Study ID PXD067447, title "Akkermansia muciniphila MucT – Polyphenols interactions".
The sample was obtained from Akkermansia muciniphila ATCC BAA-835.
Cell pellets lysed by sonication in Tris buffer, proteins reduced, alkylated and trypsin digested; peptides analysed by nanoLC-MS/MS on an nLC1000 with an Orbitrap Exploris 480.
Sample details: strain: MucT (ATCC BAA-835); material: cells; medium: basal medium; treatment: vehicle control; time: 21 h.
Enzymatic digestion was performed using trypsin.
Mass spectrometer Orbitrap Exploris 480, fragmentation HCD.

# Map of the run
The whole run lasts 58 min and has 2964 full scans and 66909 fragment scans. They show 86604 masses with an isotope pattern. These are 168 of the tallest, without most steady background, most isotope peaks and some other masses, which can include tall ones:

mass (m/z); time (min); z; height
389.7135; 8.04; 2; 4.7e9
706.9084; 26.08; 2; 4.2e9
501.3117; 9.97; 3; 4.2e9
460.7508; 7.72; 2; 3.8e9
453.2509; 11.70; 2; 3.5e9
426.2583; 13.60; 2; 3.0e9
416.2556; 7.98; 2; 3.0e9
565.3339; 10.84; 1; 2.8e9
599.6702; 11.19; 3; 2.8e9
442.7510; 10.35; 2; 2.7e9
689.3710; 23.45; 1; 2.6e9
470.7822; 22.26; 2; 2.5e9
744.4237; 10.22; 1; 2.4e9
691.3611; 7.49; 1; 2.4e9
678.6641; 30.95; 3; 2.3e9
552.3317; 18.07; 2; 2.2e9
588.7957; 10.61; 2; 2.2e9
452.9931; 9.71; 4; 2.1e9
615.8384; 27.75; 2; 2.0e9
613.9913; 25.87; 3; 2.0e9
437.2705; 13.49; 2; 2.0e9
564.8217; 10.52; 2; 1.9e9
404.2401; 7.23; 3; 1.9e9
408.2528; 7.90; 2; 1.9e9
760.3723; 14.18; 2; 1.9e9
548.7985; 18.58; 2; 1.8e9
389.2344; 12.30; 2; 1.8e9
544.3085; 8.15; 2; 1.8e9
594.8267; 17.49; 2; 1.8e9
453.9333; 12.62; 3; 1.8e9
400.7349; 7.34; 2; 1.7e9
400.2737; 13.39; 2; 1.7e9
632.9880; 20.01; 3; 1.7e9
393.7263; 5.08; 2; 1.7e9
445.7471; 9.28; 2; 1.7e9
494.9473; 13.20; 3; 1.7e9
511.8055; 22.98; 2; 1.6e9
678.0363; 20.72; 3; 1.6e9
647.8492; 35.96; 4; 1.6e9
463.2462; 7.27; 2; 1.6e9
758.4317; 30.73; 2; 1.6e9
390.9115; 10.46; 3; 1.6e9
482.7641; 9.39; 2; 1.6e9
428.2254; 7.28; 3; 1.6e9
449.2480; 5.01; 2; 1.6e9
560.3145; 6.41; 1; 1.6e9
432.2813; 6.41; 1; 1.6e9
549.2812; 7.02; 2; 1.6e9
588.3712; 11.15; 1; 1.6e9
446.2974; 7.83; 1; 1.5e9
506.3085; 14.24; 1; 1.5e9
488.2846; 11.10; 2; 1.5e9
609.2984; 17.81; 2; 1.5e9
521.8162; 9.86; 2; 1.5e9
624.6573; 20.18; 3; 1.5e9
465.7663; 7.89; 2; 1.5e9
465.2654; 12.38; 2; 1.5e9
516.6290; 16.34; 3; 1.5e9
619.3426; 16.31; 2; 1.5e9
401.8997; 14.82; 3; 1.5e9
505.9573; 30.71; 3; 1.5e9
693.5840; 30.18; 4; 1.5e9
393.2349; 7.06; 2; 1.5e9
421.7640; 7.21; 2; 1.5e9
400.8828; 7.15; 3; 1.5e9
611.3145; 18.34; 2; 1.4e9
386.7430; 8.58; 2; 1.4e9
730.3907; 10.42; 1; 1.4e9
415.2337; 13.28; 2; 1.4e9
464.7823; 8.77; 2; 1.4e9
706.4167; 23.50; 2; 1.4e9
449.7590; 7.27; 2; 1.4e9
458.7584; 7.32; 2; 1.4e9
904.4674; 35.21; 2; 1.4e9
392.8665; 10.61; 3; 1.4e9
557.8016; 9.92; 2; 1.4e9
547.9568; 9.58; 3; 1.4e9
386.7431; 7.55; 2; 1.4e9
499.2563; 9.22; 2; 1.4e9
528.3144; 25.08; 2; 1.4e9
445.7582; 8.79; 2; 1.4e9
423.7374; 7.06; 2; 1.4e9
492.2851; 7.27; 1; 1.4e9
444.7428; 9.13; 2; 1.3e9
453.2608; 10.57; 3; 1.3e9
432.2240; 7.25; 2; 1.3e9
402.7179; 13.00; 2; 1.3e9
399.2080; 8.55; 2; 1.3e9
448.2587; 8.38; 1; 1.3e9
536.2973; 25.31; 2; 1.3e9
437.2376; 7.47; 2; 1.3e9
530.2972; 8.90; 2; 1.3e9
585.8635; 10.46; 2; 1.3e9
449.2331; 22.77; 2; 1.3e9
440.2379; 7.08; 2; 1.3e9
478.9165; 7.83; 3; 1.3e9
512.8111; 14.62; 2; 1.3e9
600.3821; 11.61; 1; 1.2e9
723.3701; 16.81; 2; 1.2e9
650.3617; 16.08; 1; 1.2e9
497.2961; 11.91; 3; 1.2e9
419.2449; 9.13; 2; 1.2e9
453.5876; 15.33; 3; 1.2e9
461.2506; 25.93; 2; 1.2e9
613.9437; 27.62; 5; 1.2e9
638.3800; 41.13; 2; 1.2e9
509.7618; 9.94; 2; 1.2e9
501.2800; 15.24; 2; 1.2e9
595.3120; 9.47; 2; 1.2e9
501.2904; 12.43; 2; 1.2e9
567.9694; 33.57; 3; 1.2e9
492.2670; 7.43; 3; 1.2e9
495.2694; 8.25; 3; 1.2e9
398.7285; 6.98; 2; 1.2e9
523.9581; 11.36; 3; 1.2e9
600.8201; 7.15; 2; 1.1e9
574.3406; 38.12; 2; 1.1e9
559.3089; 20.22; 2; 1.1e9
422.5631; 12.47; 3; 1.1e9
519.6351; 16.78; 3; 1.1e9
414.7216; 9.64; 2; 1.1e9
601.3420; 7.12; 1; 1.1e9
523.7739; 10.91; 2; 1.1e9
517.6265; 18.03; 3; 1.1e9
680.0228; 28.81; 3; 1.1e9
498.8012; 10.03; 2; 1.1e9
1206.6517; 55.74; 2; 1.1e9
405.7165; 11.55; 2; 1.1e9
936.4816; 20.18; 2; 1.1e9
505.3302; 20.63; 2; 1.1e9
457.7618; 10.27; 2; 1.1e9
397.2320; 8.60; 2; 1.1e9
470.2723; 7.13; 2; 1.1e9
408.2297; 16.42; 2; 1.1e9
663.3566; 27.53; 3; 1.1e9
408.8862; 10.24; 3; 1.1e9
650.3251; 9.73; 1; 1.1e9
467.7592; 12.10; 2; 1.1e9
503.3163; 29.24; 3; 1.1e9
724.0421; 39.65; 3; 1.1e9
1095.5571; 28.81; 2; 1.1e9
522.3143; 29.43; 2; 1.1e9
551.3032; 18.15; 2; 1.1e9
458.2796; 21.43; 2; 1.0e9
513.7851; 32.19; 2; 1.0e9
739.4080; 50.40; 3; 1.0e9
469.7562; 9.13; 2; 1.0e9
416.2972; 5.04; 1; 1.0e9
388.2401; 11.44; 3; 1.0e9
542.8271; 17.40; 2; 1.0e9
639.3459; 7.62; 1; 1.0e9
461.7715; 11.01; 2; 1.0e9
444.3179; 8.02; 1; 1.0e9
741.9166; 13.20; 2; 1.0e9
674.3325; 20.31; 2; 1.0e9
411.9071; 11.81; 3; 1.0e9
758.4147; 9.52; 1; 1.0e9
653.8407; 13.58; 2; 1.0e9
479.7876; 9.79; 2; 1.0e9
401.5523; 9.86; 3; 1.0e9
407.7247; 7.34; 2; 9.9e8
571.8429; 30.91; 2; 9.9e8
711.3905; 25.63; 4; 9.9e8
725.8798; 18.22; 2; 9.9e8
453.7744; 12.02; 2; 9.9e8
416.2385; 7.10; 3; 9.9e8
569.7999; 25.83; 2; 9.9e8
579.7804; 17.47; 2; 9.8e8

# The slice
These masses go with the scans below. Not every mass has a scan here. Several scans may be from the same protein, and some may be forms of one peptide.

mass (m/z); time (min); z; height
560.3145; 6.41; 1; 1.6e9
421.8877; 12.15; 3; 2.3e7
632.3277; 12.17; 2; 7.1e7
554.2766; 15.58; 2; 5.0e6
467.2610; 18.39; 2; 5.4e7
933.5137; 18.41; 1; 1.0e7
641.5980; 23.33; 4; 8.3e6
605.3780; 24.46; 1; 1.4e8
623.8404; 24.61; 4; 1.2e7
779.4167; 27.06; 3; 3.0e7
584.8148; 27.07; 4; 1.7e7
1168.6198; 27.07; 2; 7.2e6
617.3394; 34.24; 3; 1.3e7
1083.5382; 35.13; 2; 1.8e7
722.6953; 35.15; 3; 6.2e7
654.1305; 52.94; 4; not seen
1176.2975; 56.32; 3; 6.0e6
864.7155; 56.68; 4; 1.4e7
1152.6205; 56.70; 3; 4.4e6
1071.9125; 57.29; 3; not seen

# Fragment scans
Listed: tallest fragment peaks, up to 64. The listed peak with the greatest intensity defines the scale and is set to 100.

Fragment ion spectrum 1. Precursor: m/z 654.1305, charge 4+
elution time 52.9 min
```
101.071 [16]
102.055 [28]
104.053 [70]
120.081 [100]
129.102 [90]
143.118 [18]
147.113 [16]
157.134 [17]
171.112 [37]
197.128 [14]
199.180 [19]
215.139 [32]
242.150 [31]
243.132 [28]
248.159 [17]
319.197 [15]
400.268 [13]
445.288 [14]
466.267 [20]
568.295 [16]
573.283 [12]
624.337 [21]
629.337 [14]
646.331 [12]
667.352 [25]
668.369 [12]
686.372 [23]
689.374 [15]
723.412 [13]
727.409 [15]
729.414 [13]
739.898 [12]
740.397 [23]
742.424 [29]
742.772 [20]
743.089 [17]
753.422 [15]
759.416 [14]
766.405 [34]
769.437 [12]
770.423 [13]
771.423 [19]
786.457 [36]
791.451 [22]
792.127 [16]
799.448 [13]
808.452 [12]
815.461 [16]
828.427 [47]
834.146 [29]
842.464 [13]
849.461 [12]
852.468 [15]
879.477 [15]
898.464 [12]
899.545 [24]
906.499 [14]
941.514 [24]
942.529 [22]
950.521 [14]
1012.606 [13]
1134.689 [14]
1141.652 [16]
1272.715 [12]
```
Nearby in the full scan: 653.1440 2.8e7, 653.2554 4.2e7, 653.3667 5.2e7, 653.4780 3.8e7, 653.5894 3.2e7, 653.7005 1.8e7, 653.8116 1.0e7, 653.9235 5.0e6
Matched peaks:
445.288,y4
786.457,y7
899.545,y8
1141.652,y10
1272.715,y11
723.412,y21(3+)
742.424,y22(3+)
791.451,y23(3+)
834.146,y25(3+)
171.112,b2
242.150,b3
769.437,y7-NH3
898.464,b11-NH3
849.461,b18-NH3(2+)
143.118,a2
102.055,immonium E
104.053,immonium M
120.081,immonium F
Candidate: IGAFGGAGVGKTVLIMELINNIAKAR
Confidence in the match: 90%

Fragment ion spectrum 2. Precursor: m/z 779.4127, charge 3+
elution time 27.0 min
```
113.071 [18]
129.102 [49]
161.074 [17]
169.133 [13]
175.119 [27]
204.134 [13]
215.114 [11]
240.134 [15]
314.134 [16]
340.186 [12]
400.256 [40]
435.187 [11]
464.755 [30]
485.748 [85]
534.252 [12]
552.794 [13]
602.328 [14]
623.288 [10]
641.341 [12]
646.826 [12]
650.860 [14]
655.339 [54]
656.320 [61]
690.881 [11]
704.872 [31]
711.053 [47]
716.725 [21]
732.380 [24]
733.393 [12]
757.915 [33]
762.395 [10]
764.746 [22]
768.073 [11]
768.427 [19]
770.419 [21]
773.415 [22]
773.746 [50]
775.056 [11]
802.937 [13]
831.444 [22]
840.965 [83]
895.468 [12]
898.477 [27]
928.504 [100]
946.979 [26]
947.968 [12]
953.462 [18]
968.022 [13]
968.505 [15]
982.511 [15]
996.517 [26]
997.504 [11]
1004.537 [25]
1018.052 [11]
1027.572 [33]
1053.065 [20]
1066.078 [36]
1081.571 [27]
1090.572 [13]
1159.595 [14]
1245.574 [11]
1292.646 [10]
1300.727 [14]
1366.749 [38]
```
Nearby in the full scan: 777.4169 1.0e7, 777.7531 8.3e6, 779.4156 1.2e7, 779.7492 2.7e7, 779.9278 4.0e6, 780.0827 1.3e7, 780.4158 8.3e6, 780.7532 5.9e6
Matched peaks:
175.119,y1
732.380,y7
831.444,y8
928.504,y9
464.755,y9(2+)
1027.572,y10
1366.749,y13
840.965,y16(2+)
898.477,y17(2+)
716.725,y20(3+)
656.320,b6
485.748,b9(2+)
655.339,b12(2+)
704.872,b13(2+)
802.937,b15(2+)
895.468,b17(2+)
946.979,b18(2+)
996.517,b19(2+)
1081.571,b21(2+)
215.114,y2-NH3
968.022,y18-NH3(2+)
1066.078,y20-NH3(2+)
953.462,b9-NH3
1292.646,b12-NH3
646.826,b12-NH3(2+)
161.074,a2
773.415,precursor-H2O(3+)
773.746,precursor-NH3(3+)
340.186,internal PIE
Candidate: GMPVRDTGRPIEVPVGQCVLGR
Confidence in the match: 90%

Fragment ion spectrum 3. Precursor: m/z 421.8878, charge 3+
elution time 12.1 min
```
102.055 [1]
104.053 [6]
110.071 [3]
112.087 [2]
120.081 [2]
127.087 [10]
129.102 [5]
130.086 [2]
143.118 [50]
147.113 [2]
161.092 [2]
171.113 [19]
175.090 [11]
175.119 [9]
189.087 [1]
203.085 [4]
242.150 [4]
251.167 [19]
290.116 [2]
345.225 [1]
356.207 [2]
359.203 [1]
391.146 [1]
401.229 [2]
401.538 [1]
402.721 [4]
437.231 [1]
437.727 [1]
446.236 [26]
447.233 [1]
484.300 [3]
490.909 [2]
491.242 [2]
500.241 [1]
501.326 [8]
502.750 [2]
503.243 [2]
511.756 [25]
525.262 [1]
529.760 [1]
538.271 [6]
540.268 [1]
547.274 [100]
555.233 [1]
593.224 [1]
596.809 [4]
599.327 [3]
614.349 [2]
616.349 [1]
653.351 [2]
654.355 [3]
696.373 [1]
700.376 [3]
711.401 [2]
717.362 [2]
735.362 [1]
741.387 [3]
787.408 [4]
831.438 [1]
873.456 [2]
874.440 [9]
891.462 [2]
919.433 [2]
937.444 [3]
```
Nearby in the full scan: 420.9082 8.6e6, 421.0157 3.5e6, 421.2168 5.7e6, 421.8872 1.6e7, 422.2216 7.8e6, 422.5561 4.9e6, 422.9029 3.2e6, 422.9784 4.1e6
Matched peaks:
175.119,y1
501.326,y4
251.167,y4(2+)
616.349,y5
359.203,y6(2+)
402.721,y7(2+)
891.462,y8
446.236,y8(2+)
511.756,y9(2+)
547.274,y10(2+)
596.809,y11(2+)
171.113,b2
242.150,b3
484.300,y4-NH3
599.327,y5-NH3
700.376,y6-NH3
787.408,y7-NH3
873.456,y8-H2O
874.440,y8-NH3
437.231,y8-H2O(2+)
437.727,y8-NH3(2+)
502.750,y9-H2O(2+)
503.243,y9-NH3(2+)
538.271,y10-H2O(2+)
143.118,a2
161.092,internal ST-CO
175.090,internal AM-CO
189.087,internal ST
203.085,internal AM
290.116,internal AMS
391.146,internal SSTD
104.053,immonium M
112.087,immonium R-NH3
Candidate: AVAMSSTDGLRR
Confidence in the match: 99%

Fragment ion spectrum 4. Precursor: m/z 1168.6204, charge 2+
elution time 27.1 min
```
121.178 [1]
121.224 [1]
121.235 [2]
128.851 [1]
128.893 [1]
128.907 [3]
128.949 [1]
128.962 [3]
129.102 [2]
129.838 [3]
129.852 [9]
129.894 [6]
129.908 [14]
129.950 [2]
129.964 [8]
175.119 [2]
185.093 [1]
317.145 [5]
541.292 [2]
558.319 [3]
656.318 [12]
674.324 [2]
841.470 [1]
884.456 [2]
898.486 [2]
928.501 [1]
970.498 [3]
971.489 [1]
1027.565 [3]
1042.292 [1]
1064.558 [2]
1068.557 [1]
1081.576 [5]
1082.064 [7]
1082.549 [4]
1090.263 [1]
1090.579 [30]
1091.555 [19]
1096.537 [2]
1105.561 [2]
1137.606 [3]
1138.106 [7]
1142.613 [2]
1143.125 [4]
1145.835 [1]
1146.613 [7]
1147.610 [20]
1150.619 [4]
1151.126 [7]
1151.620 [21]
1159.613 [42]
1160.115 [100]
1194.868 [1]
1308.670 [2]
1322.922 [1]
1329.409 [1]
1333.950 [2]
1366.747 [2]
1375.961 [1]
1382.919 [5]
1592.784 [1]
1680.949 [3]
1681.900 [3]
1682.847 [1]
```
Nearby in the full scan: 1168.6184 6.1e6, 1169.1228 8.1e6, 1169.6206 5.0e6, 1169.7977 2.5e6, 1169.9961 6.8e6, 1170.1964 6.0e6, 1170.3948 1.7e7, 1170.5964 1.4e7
Same neutral mass as scan 2, at another charge and at about the same time. Shared peaks include that scan's b6, b21(2+), y1, y9, y10, y13 and y17(2+).
Matched peaks:
175.119,y1
928.501,y9
1027.565,y10
1366.747,y13
1680.949,y16
898.486,y17(2+)
541.292,b5
656.318,b6
970.498,b9
1081.576,b21(2+)
1159.613,precursor-H2O(2+)
1160.115,precursor-NH3(2+)
Candidate: GMPVRDTGRPIEVPVGQCVLGR
Confidence in the match: 90%

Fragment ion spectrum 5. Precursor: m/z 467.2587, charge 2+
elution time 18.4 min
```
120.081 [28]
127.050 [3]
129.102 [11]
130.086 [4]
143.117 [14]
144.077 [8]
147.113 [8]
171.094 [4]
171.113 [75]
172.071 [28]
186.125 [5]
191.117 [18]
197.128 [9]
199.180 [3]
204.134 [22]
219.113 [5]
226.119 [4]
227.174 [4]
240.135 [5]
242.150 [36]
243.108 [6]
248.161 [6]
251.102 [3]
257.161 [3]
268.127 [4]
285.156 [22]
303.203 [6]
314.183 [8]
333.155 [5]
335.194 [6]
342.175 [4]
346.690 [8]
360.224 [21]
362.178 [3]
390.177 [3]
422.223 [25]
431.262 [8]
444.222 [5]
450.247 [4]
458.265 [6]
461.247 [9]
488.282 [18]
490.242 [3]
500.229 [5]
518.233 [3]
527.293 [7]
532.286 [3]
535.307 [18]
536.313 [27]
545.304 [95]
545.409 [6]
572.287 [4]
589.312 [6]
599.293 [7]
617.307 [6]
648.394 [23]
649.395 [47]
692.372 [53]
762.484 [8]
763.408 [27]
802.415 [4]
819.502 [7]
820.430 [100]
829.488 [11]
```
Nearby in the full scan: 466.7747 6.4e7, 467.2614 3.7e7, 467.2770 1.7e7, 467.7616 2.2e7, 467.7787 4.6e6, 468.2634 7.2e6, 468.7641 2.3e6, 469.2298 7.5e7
Matched peaks:
147.113,y1
204.134,y2
303.203,y3
360.224,y4
431.262,y5
488.282,y6
545.304,y7
692.372,y8
346.690,y8(2+)
763.408,y9
820.430,y10
171.113,b2
242.150,b3
129.102,y1-H2O
130.086,y1-NH3
186.125,y2-H2O
143.117,a2
191.117,internal AF-CO
219.113,internal AF
243.108,internal GGAG
333.155,internal GAFG
120.081,immonium F
Candidate: IGAFGGAGVGK
Confidence in the match: 90%
Likely also present: NGLLISSTK (2+, m/z 466.77): b2 172.071, y2 248.161, b3 285.156, y3 335.194, y4 422.223, y5 535.307, y6 648.394

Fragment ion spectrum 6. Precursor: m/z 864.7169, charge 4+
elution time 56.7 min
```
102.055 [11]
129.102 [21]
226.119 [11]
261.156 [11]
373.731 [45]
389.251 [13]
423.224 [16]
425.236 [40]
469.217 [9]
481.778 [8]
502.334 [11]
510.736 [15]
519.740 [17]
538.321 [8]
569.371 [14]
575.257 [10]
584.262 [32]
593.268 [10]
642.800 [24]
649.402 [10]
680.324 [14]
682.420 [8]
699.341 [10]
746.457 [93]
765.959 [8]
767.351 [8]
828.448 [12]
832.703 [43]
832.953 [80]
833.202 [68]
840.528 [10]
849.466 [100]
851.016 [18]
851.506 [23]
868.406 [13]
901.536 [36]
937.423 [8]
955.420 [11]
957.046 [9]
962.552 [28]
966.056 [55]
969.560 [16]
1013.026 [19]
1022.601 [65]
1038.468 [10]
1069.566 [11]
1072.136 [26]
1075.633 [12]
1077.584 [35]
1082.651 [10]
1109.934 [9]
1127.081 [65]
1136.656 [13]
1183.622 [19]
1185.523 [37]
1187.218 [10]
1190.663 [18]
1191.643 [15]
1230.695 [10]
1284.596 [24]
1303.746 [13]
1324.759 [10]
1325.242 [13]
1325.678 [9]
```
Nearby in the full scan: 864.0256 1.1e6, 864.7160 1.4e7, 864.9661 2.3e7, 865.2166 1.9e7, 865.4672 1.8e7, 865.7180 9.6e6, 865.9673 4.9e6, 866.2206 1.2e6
Matched peaks:
261.156,y3
389.251,y4
502.334,y5
649.402,y6
746.457,y7
373.731,y7(2+)
849.466,y8
425.236,y8(2+)
962.552,y9
481.778,y9(2+)
1075.633,y10
538.321,y10(2+)
1190.663,y11
1303.746,y12
765.959,y14(2+)
851.016,y16(2+)
901.536,y17(2+)
966.056,y18(2+)
1022.601,y19(2+)
1072.136,y20(2+)
1136.656,y21(2+)
1230.695,y23(2+)
1077.584,y30(3+)
1109.934,y31(3+)
832.703,y31(4+)
226.119,b3
680.324,b7
129.102,y1-H2O
957.046,y18-H2O(2+)
423.224,internal PPLD
102.055,immonium E
832.953,y31(4+) M+1
833.202,y31(4+) M+2
Candidate: GAPPLDEQSTSTEVLETGIKVIDLICPFLKGGK
Confidence in the match: 99%

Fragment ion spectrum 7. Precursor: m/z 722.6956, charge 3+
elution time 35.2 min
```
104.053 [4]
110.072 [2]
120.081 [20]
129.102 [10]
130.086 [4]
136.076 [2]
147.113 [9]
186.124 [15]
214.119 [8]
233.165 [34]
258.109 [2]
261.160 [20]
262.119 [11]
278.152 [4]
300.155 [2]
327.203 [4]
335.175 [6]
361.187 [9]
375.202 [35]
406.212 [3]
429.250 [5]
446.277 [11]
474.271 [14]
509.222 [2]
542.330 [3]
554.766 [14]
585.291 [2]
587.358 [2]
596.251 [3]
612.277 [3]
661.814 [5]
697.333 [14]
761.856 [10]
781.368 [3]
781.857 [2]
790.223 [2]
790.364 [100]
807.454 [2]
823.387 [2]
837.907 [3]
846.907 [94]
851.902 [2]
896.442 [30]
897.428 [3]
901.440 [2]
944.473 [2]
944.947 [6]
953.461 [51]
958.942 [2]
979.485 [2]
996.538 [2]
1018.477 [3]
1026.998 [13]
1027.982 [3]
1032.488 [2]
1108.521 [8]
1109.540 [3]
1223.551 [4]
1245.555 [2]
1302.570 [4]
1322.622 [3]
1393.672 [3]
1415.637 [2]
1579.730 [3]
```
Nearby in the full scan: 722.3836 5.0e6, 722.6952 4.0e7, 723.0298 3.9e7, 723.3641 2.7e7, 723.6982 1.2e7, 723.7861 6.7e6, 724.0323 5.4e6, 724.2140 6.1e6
Matched peaks:
147.113,y1
278.152,y2
335.175,y3
406.212,y4
509.222,y5
596.251,y6
823.387,y9
979.485,y10
1108.521,y11
554.766,y11(2+)
1223.551,y12
612.277,y12(2+)
1322.622,y13
661.814,y13(2+)
697.333,y14(2+)
761.856,y15(2+)
1579.730,y16
790.364,y16(2+)
846.907,y17(2+)
896.442,y18(2+)
953.461,y19(2+)
1026.998,y20(2+)
261.160,b2
375.202,b3
474.271,b4
587.358,b5
129.102,y1-H2O
130.086,y1-NH3
781.857,y16-NH3(2+)
837.907,y17-H2O(2+)
1018.477,y20-NH3(2+)
233.165,a2
446.277,a4
186.124,internal NV-CO
214.119,internal NV
258.109,internal GEA
262.119,internal FN
300.155,internal LGE
327.203,internal NVL
361.187,internal FNV
104.053,immonium M
120.081,immonium F
Candidate: IFNVLGEAVDERGGLSCAGMK
Confidence in the match: 99%

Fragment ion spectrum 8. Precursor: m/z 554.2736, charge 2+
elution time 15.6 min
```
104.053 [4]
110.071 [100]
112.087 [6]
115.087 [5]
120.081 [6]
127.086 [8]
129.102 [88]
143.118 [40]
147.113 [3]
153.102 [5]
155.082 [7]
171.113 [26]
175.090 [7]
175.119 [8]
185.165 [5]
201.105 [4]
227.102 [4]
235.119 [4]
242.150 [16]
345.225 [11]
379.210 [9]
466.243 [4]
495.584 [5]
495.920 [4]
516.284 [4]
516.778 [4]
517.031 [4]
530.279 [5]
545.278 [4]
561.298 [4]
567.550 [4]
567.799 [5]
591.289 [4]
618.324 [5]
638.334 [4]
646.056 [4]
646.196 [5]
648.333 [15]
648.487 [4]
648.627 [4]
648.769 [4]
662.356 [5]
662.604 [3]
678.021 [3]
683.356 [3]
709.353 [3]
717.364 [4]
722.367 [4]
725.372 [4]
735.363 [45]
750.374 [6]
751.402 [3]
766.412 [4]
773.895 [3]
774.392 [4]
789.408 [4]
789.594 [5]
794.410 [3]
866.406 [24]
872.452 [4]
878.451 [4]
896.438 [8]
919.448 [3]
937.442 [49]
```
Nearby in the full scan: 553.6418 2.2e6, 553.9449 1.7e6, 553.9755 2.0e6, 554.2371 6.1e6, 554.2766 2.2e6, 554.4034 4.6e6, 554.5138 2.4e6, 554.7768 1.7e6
Compared with scan 3, the neutral mass is about 156.11 Da lighter. Shared peaks include scan 3's b2, b3 and y1. Moved by the same mass: scan 3's y4 to 345.225 (y3 here), y8 to 735.363 (y7 here).
Matched peaks:
175.119,y1
345.225,y3
561.298,y5
648.333,y6
735.363,y7
866.406,y8
937.442,y9
171.113,b2
242.150,b3
153.102,b2-H2O
143.118,a2
104.053,immonium M
112.087,immonium R-NH3
Candidate: AVAMSSTDGLR
Confidence in the match: 90%

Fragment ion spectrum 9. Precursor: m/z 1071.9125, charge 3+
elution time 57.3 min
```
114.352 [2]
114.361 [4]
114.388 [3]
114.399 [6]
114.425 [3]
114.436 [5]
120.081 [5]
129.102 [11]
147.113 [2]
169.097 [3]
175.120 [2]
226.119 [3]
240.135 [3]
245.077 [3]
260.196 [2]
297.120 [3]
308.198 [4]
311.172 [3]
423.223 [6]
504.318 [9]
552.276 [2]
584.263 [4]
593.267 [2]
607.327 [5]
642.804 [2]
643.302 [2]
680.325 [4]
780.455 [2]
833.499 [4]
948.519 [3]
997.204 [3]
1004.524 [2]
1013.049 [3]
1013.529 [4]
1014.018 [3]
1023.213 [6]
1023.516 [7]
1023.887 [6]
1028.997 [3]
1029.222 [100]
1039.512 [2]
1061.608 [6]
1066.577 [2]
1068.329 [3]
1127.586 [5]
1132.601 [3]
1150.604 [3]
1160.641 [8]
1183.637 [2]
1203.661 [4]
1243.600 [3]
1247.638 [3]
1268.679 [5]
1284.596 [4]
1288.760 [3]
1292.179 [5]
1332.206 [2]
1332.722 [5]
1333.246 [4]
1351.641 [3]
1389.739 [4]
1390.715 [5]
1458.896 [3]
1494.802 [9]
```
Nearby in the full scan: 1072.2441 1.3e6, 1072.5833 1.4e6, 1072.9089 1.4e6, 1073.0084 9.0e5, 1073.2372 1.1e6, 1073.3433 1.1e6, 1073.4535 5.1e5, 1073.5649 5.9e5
Against scan 6, this peptide measures about 242.12 Da lighter. The peaks in common include scan 6's b3 and b7. Shifted by that mass, divided by the ion's charge: scan 6's y10 to 833.499 (y7 here), y11 to 948.519 (y8 here), y12 to 1061.608 (y9 here), y31(3+) to 1029.222 (y28(3+) here).
Matched peaks:
147.113,y1
260.196,y2
504.318,y4
607.327,y5
833.499,y7
948.519,y8
1061.608,y9
1288.760,y11
1458.896,y13
780.455,y14(2+)
1203.661,y22(2+)
1332.206,y24(2+)
1389.739,y25(2+)
1494.802,y27(2+)
1029.222,y28(3+)
226.119,b3
680.325,b7
1247.638,b24(2+)
129.102,y1-H2O
308.198,internal PPL
423.223,internal PPLD
120.081,immonium F
Candidate: GAPPLDEQSTSTEVLETGIKVIDLICPFLK
Confidence in the match: 90%

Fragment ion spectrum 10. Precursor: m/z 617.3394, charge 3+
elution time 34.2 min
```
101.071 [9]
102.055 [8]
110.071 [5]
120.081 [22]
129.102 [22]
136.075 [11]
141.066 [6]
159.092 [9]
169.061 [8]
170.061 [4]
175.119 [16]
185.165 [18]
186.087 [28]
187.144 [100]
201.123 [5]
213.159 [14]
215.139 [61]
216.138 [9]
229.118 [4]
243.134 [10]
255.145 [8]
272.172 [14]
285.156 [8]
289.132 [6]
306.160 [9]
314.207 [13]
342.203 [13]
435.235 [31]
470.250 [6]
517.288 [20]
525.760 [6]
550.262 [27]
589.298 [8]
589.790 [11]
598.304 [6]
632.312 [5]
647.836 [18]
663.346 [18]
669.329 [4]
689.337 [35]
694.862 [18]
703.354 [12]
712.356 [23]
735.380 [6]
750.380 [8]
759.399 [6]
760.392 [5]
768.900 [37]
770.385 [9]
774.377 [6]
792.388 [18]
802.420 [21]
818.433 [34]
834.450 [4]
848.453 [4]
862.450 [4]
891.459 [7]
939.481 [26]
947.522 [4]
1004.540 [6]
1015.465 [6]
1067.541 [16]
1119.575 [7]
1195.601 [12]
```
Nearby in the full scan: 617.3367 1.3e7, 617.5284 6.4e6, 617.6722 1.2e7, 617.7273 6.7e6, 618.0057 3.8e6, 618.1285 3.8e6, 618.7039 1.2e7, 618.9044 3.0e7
Matched peaks:
175.119,y1
517.288,y4
632.312,y5
689.337,y6
802.420,y7
939.481,y8
1067.541,y9
1195.601,y10
598.304,y10(2+)
647.836,y11(2+)
712.356,y12(2+)
768.900,y13(2+)
818.433,y14(2+)
215.139,b2
314.207,b3
525.760,y9-NH3(2+)
589.298,y10-H2O(2+)
589.790,y10-NH3(2+)
703.354,y12-H2O(2+)
760.392,y13-NH3(2+)
187.144,a2
185.165,internal LV-CO
201.123,internal EV-CO
213.159,internal LV
229.118,internal EV
243.134,internal LE
342.203,internal VLE
101.071,immonium Q
102.055,immonium E
110.071,immonium H
159.092,immonium W
Candidate: TLVLEVQQHIGDGWVR
Confidence in the match: 99%
Likely also present: ANVFSKPDFQKEAQKNFVLVELDYPR (5+, m/z 617.33): b2 186.087, y2 272.172, b3 285.156, y3 435.235, y4 550.262, y5 663.346, y6 792.388, y7 891.459, y8 1004.540

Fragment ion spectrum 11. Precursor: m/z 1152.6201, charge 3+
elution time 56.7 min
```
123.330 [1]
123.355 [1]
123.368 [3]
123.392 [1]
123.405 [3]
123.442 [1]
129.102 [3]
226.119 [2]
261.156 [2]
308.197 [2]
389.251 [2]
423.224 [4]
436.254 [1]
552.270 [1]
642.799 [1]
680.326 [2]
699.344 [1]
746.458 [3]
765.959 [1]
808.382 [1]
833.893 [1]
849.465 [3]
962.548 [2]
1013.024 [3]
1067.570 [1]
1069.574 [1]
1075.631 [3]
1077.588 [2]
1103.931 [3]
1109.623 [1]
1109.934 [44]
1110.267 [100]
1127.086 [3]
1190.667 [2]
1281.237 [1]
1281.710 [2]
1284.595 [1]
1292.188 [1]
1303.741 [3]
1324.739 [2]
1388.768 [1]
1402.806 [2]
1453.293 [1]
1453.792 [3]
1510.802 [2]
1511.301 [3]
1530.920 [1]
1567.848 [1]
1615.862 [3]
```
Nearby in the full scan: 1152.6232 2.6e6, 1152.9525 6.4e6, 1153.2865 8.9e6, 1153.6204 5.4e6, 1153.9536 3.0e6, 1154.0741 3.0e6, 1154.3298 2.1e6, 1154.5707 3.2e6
Same neutral mass as scan 6, in a different charge state and at about the same time. The peaks in common include scan 6's y8, y9, y10, y11, y12, y14(2+), y30(3+) and y31(3+).
Matched peaks:
261.156,y3
389.251,y4
746.458,y7
849.465,y8
962.548,y9
1075.631,y10
1190.667,y11
1303.741,y12
1402.806,y13
1530.920,y14
765.959,y14(2+)
1281.237,y24(2+)
1324.739,y25(2+)
1388.768,y26(2+)
1453.293,y27(2+)
1510.802,y28(2+)
1615.862,y30(2+)
1077.588,y30(3+)
1109.934,y31(3+)
226.119,b3
436.254,b5
680.326,b7
808.382,b8
129.102,y1-H2O
1110.267,y31(3+) M+1
1453.792,y27(2+) M+1
1511.301,y28(2+) M+1
Candidate: GAPPLDEQSTSTEVLETGIKVIDLICPFLKGGK
Confidence in the match: 99%

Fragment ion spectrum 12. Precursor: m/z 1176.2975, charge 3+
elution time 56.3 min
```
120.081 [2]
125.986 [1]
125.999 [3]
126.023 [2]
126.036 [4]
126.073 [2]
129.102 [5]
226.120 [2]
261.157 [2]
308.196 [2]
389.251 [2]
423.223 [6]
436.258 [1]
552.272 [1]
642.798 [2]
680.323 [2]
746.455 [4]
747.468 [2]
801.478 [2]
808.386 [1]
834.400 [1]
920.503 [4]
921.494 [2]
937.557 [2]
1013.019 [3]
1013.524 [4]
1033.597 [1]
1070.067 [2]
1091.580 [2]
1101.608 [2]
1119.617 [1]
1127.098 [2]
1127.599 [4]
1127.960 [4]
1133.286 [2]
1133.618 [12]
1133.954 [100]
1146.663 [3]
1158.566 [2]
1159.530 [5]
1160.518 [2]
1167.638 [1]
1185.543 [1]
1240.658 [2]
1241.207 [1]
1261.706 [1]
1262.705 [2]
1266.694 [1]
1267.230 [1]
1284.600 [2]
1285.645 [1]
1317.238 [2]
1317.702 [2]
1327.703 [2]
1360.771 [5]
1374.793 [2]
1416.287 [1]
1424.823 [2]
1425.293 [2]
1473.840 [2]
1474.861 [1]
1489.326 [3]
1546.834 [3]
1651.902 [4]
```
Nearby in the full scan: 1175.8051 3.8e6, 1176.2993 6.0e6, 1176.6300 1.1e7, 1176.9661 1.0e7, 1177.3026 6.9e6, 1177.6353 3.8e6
Matched peaks:
261.157,y3
389.251,y4
746.455,y7
920.503,y8
1033.597,y9
1146.663,y10
1261.706,y11
1374.793,y12
1473.840,y13
801.478,y14(2+)
1133.618,y31(3+)
226.120,b3
436.258,b5
680.323,b7
808.386,b8
129.102,y1-H2O
120.081,immonium F
1262.705,y11 M+1
Candidate: GAPPLDEQSTSTEVLETGIKVIDLIC(pam)PFLKGGK
Confidence in the match: 40%

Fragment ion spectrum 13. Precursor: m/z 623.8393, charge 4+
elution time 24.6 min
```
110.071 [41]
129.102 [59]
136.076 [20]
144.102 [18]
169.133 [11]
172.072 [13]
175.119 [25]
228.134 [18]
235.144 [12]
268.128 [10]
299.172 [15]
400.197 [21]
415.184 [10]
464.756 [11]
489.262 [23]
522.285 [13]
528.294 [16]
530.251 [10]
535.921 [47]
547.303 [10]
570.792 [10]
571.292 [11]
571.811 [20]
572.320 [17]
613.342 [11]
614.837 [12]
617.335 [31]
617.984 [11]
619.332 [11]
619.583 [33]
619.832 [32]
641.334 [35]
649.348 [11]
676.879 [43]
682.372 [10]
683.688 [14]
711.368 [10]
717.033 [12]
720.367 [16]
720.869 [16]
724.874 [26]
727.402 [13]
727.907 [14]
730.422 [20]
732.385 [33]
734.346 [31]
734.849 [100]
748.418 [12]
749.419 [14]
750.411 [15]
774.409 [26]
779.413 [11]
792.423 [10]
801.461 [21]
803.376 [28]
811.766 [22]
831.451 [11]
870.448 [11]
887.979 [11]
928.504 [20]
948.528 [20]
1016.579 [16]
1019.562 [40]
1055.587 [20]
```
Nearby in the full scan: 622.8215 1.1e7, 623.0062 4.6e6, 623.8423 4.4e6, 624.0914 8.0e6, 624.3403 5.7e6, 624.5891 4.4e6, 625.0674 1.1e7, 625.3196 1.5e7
Relative to scan 2, the neutral mass is about 156.11 Da heavier. Shared peaks include scan 2's y1, y7, y8, y9 and y9(2+).
Matched peaks:
175.119,y1
547.303,y5
732.385,y7
831.451,y8
928.504,y9
464.756,y9(2+)
779.413,y22(3+)
489.262,b13(3+)
522.285,b14(3+)
649.348,b18(3+)
683.688,b19(3+)
724.874,b13-NH3(2+)
774.409,b14-NH3(2+)
619.332,precursor-H2O(4+)
619.583,precursor-NH3(4+)
619.832,precursor-NH3(4+) M+1
Candidate: RGMPVRDTGRPIEVPVGQCVLGR
Confidence in the match: 90%

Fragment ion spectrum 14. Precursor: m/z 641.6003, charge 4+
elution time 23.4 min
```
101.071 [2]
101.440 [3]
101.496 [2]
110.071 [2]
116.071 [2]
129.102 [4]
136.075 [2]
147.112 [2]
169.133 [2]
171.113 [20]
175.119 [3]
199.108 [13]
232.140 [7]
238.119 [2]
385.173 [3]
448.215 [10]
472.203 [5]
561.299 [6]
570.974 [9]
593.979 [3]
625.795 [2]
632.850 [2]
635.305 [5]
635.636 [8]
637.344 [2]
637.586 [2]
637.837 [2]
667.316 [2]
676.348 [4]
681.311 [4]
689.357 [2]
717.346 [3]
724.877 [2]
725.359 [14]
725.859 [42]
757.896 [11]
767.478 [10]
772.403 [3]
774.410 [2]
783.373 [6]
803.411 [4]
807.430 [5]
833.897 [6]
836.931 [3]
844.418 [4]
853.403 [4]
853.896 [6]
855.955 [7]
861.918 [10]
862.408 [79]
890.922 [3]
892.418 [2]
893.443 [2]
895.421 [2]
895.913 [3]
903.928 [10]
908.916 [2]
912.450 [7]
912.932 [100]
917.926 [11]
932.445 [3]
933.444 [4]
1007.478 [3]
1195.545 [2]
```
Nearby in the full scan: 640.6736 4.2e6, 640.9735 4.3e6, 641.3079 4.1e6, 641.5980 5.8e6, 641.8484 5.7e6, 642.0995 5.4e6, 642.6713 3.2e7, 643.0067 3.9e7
Matched peaks: -
Candidate: no reliable match

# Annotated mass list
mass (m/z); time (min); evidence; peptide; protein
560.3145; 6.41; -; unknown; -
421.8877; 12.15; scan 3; AVAMSSTDGLRR; atpD
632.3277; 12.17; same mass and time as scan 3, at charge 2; AVAMSSTDGLRR; atpD
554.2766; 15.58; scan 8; AVAMSSTDGLR; atpD
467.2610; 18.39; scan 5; IGAFGGAGVGK; atpD
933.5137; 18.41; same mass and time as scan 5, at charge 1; IGAFGGAGVGK; atpD
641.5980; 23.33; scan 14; unknown; -
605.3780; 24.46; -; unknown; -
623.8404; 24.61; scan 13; RGMPVRDTGRPIEVPVGQCVLGR; atpD
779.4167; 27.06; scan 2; GMPVRDTGRPIEVPVGQCVLGR; atpD
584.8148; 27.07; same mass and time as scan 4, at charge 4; GMPVRDTGRPIEVPVGQCVLGR; atpD
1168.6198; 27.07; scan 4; GMPVRDTGRPIEVPVGQCVLGR; atpD
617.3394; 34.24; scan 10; TLVLEVQQHIGDGWVR; atpD
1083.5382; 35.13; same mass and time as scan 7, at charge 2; IFNVLGEAVDERGGLSCAGMK; atpD
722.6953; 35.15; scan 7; IFNVLGEAVDERGGLSCAGMK; atpD
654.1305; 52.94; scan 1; IGAFGGAGVGKTVLIMELINNIAKAR; atpD
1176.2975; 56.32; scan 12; GAPPLDEQSTSTEVLETGIKVIDLIC(pam)PFLKGGK (only a guess); atpD, if the peptide is right
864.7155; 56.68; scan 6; GAPPLDEQSTSTEVLETGIKVIDLICPFLKGGK; atpD
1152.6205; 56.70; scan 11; GAPPLDEQSTSTEVLETGIKVIDLICPFLKGGK; atpD
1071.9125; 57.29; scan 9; GAPPLDEQSTSTEVLETGIKVIDLICPFLK; atpD

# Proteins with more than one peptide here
- Scans 1, 2, 3, 4, 5, 6, 7, 8, 9, 10, 11 and 13: 10 peptides of ATP synthase subunit beta (atpD, B2UNX4). These scans cover residues 45-115 and 120-178 of its 473 residues. Scan 12 may belong here too.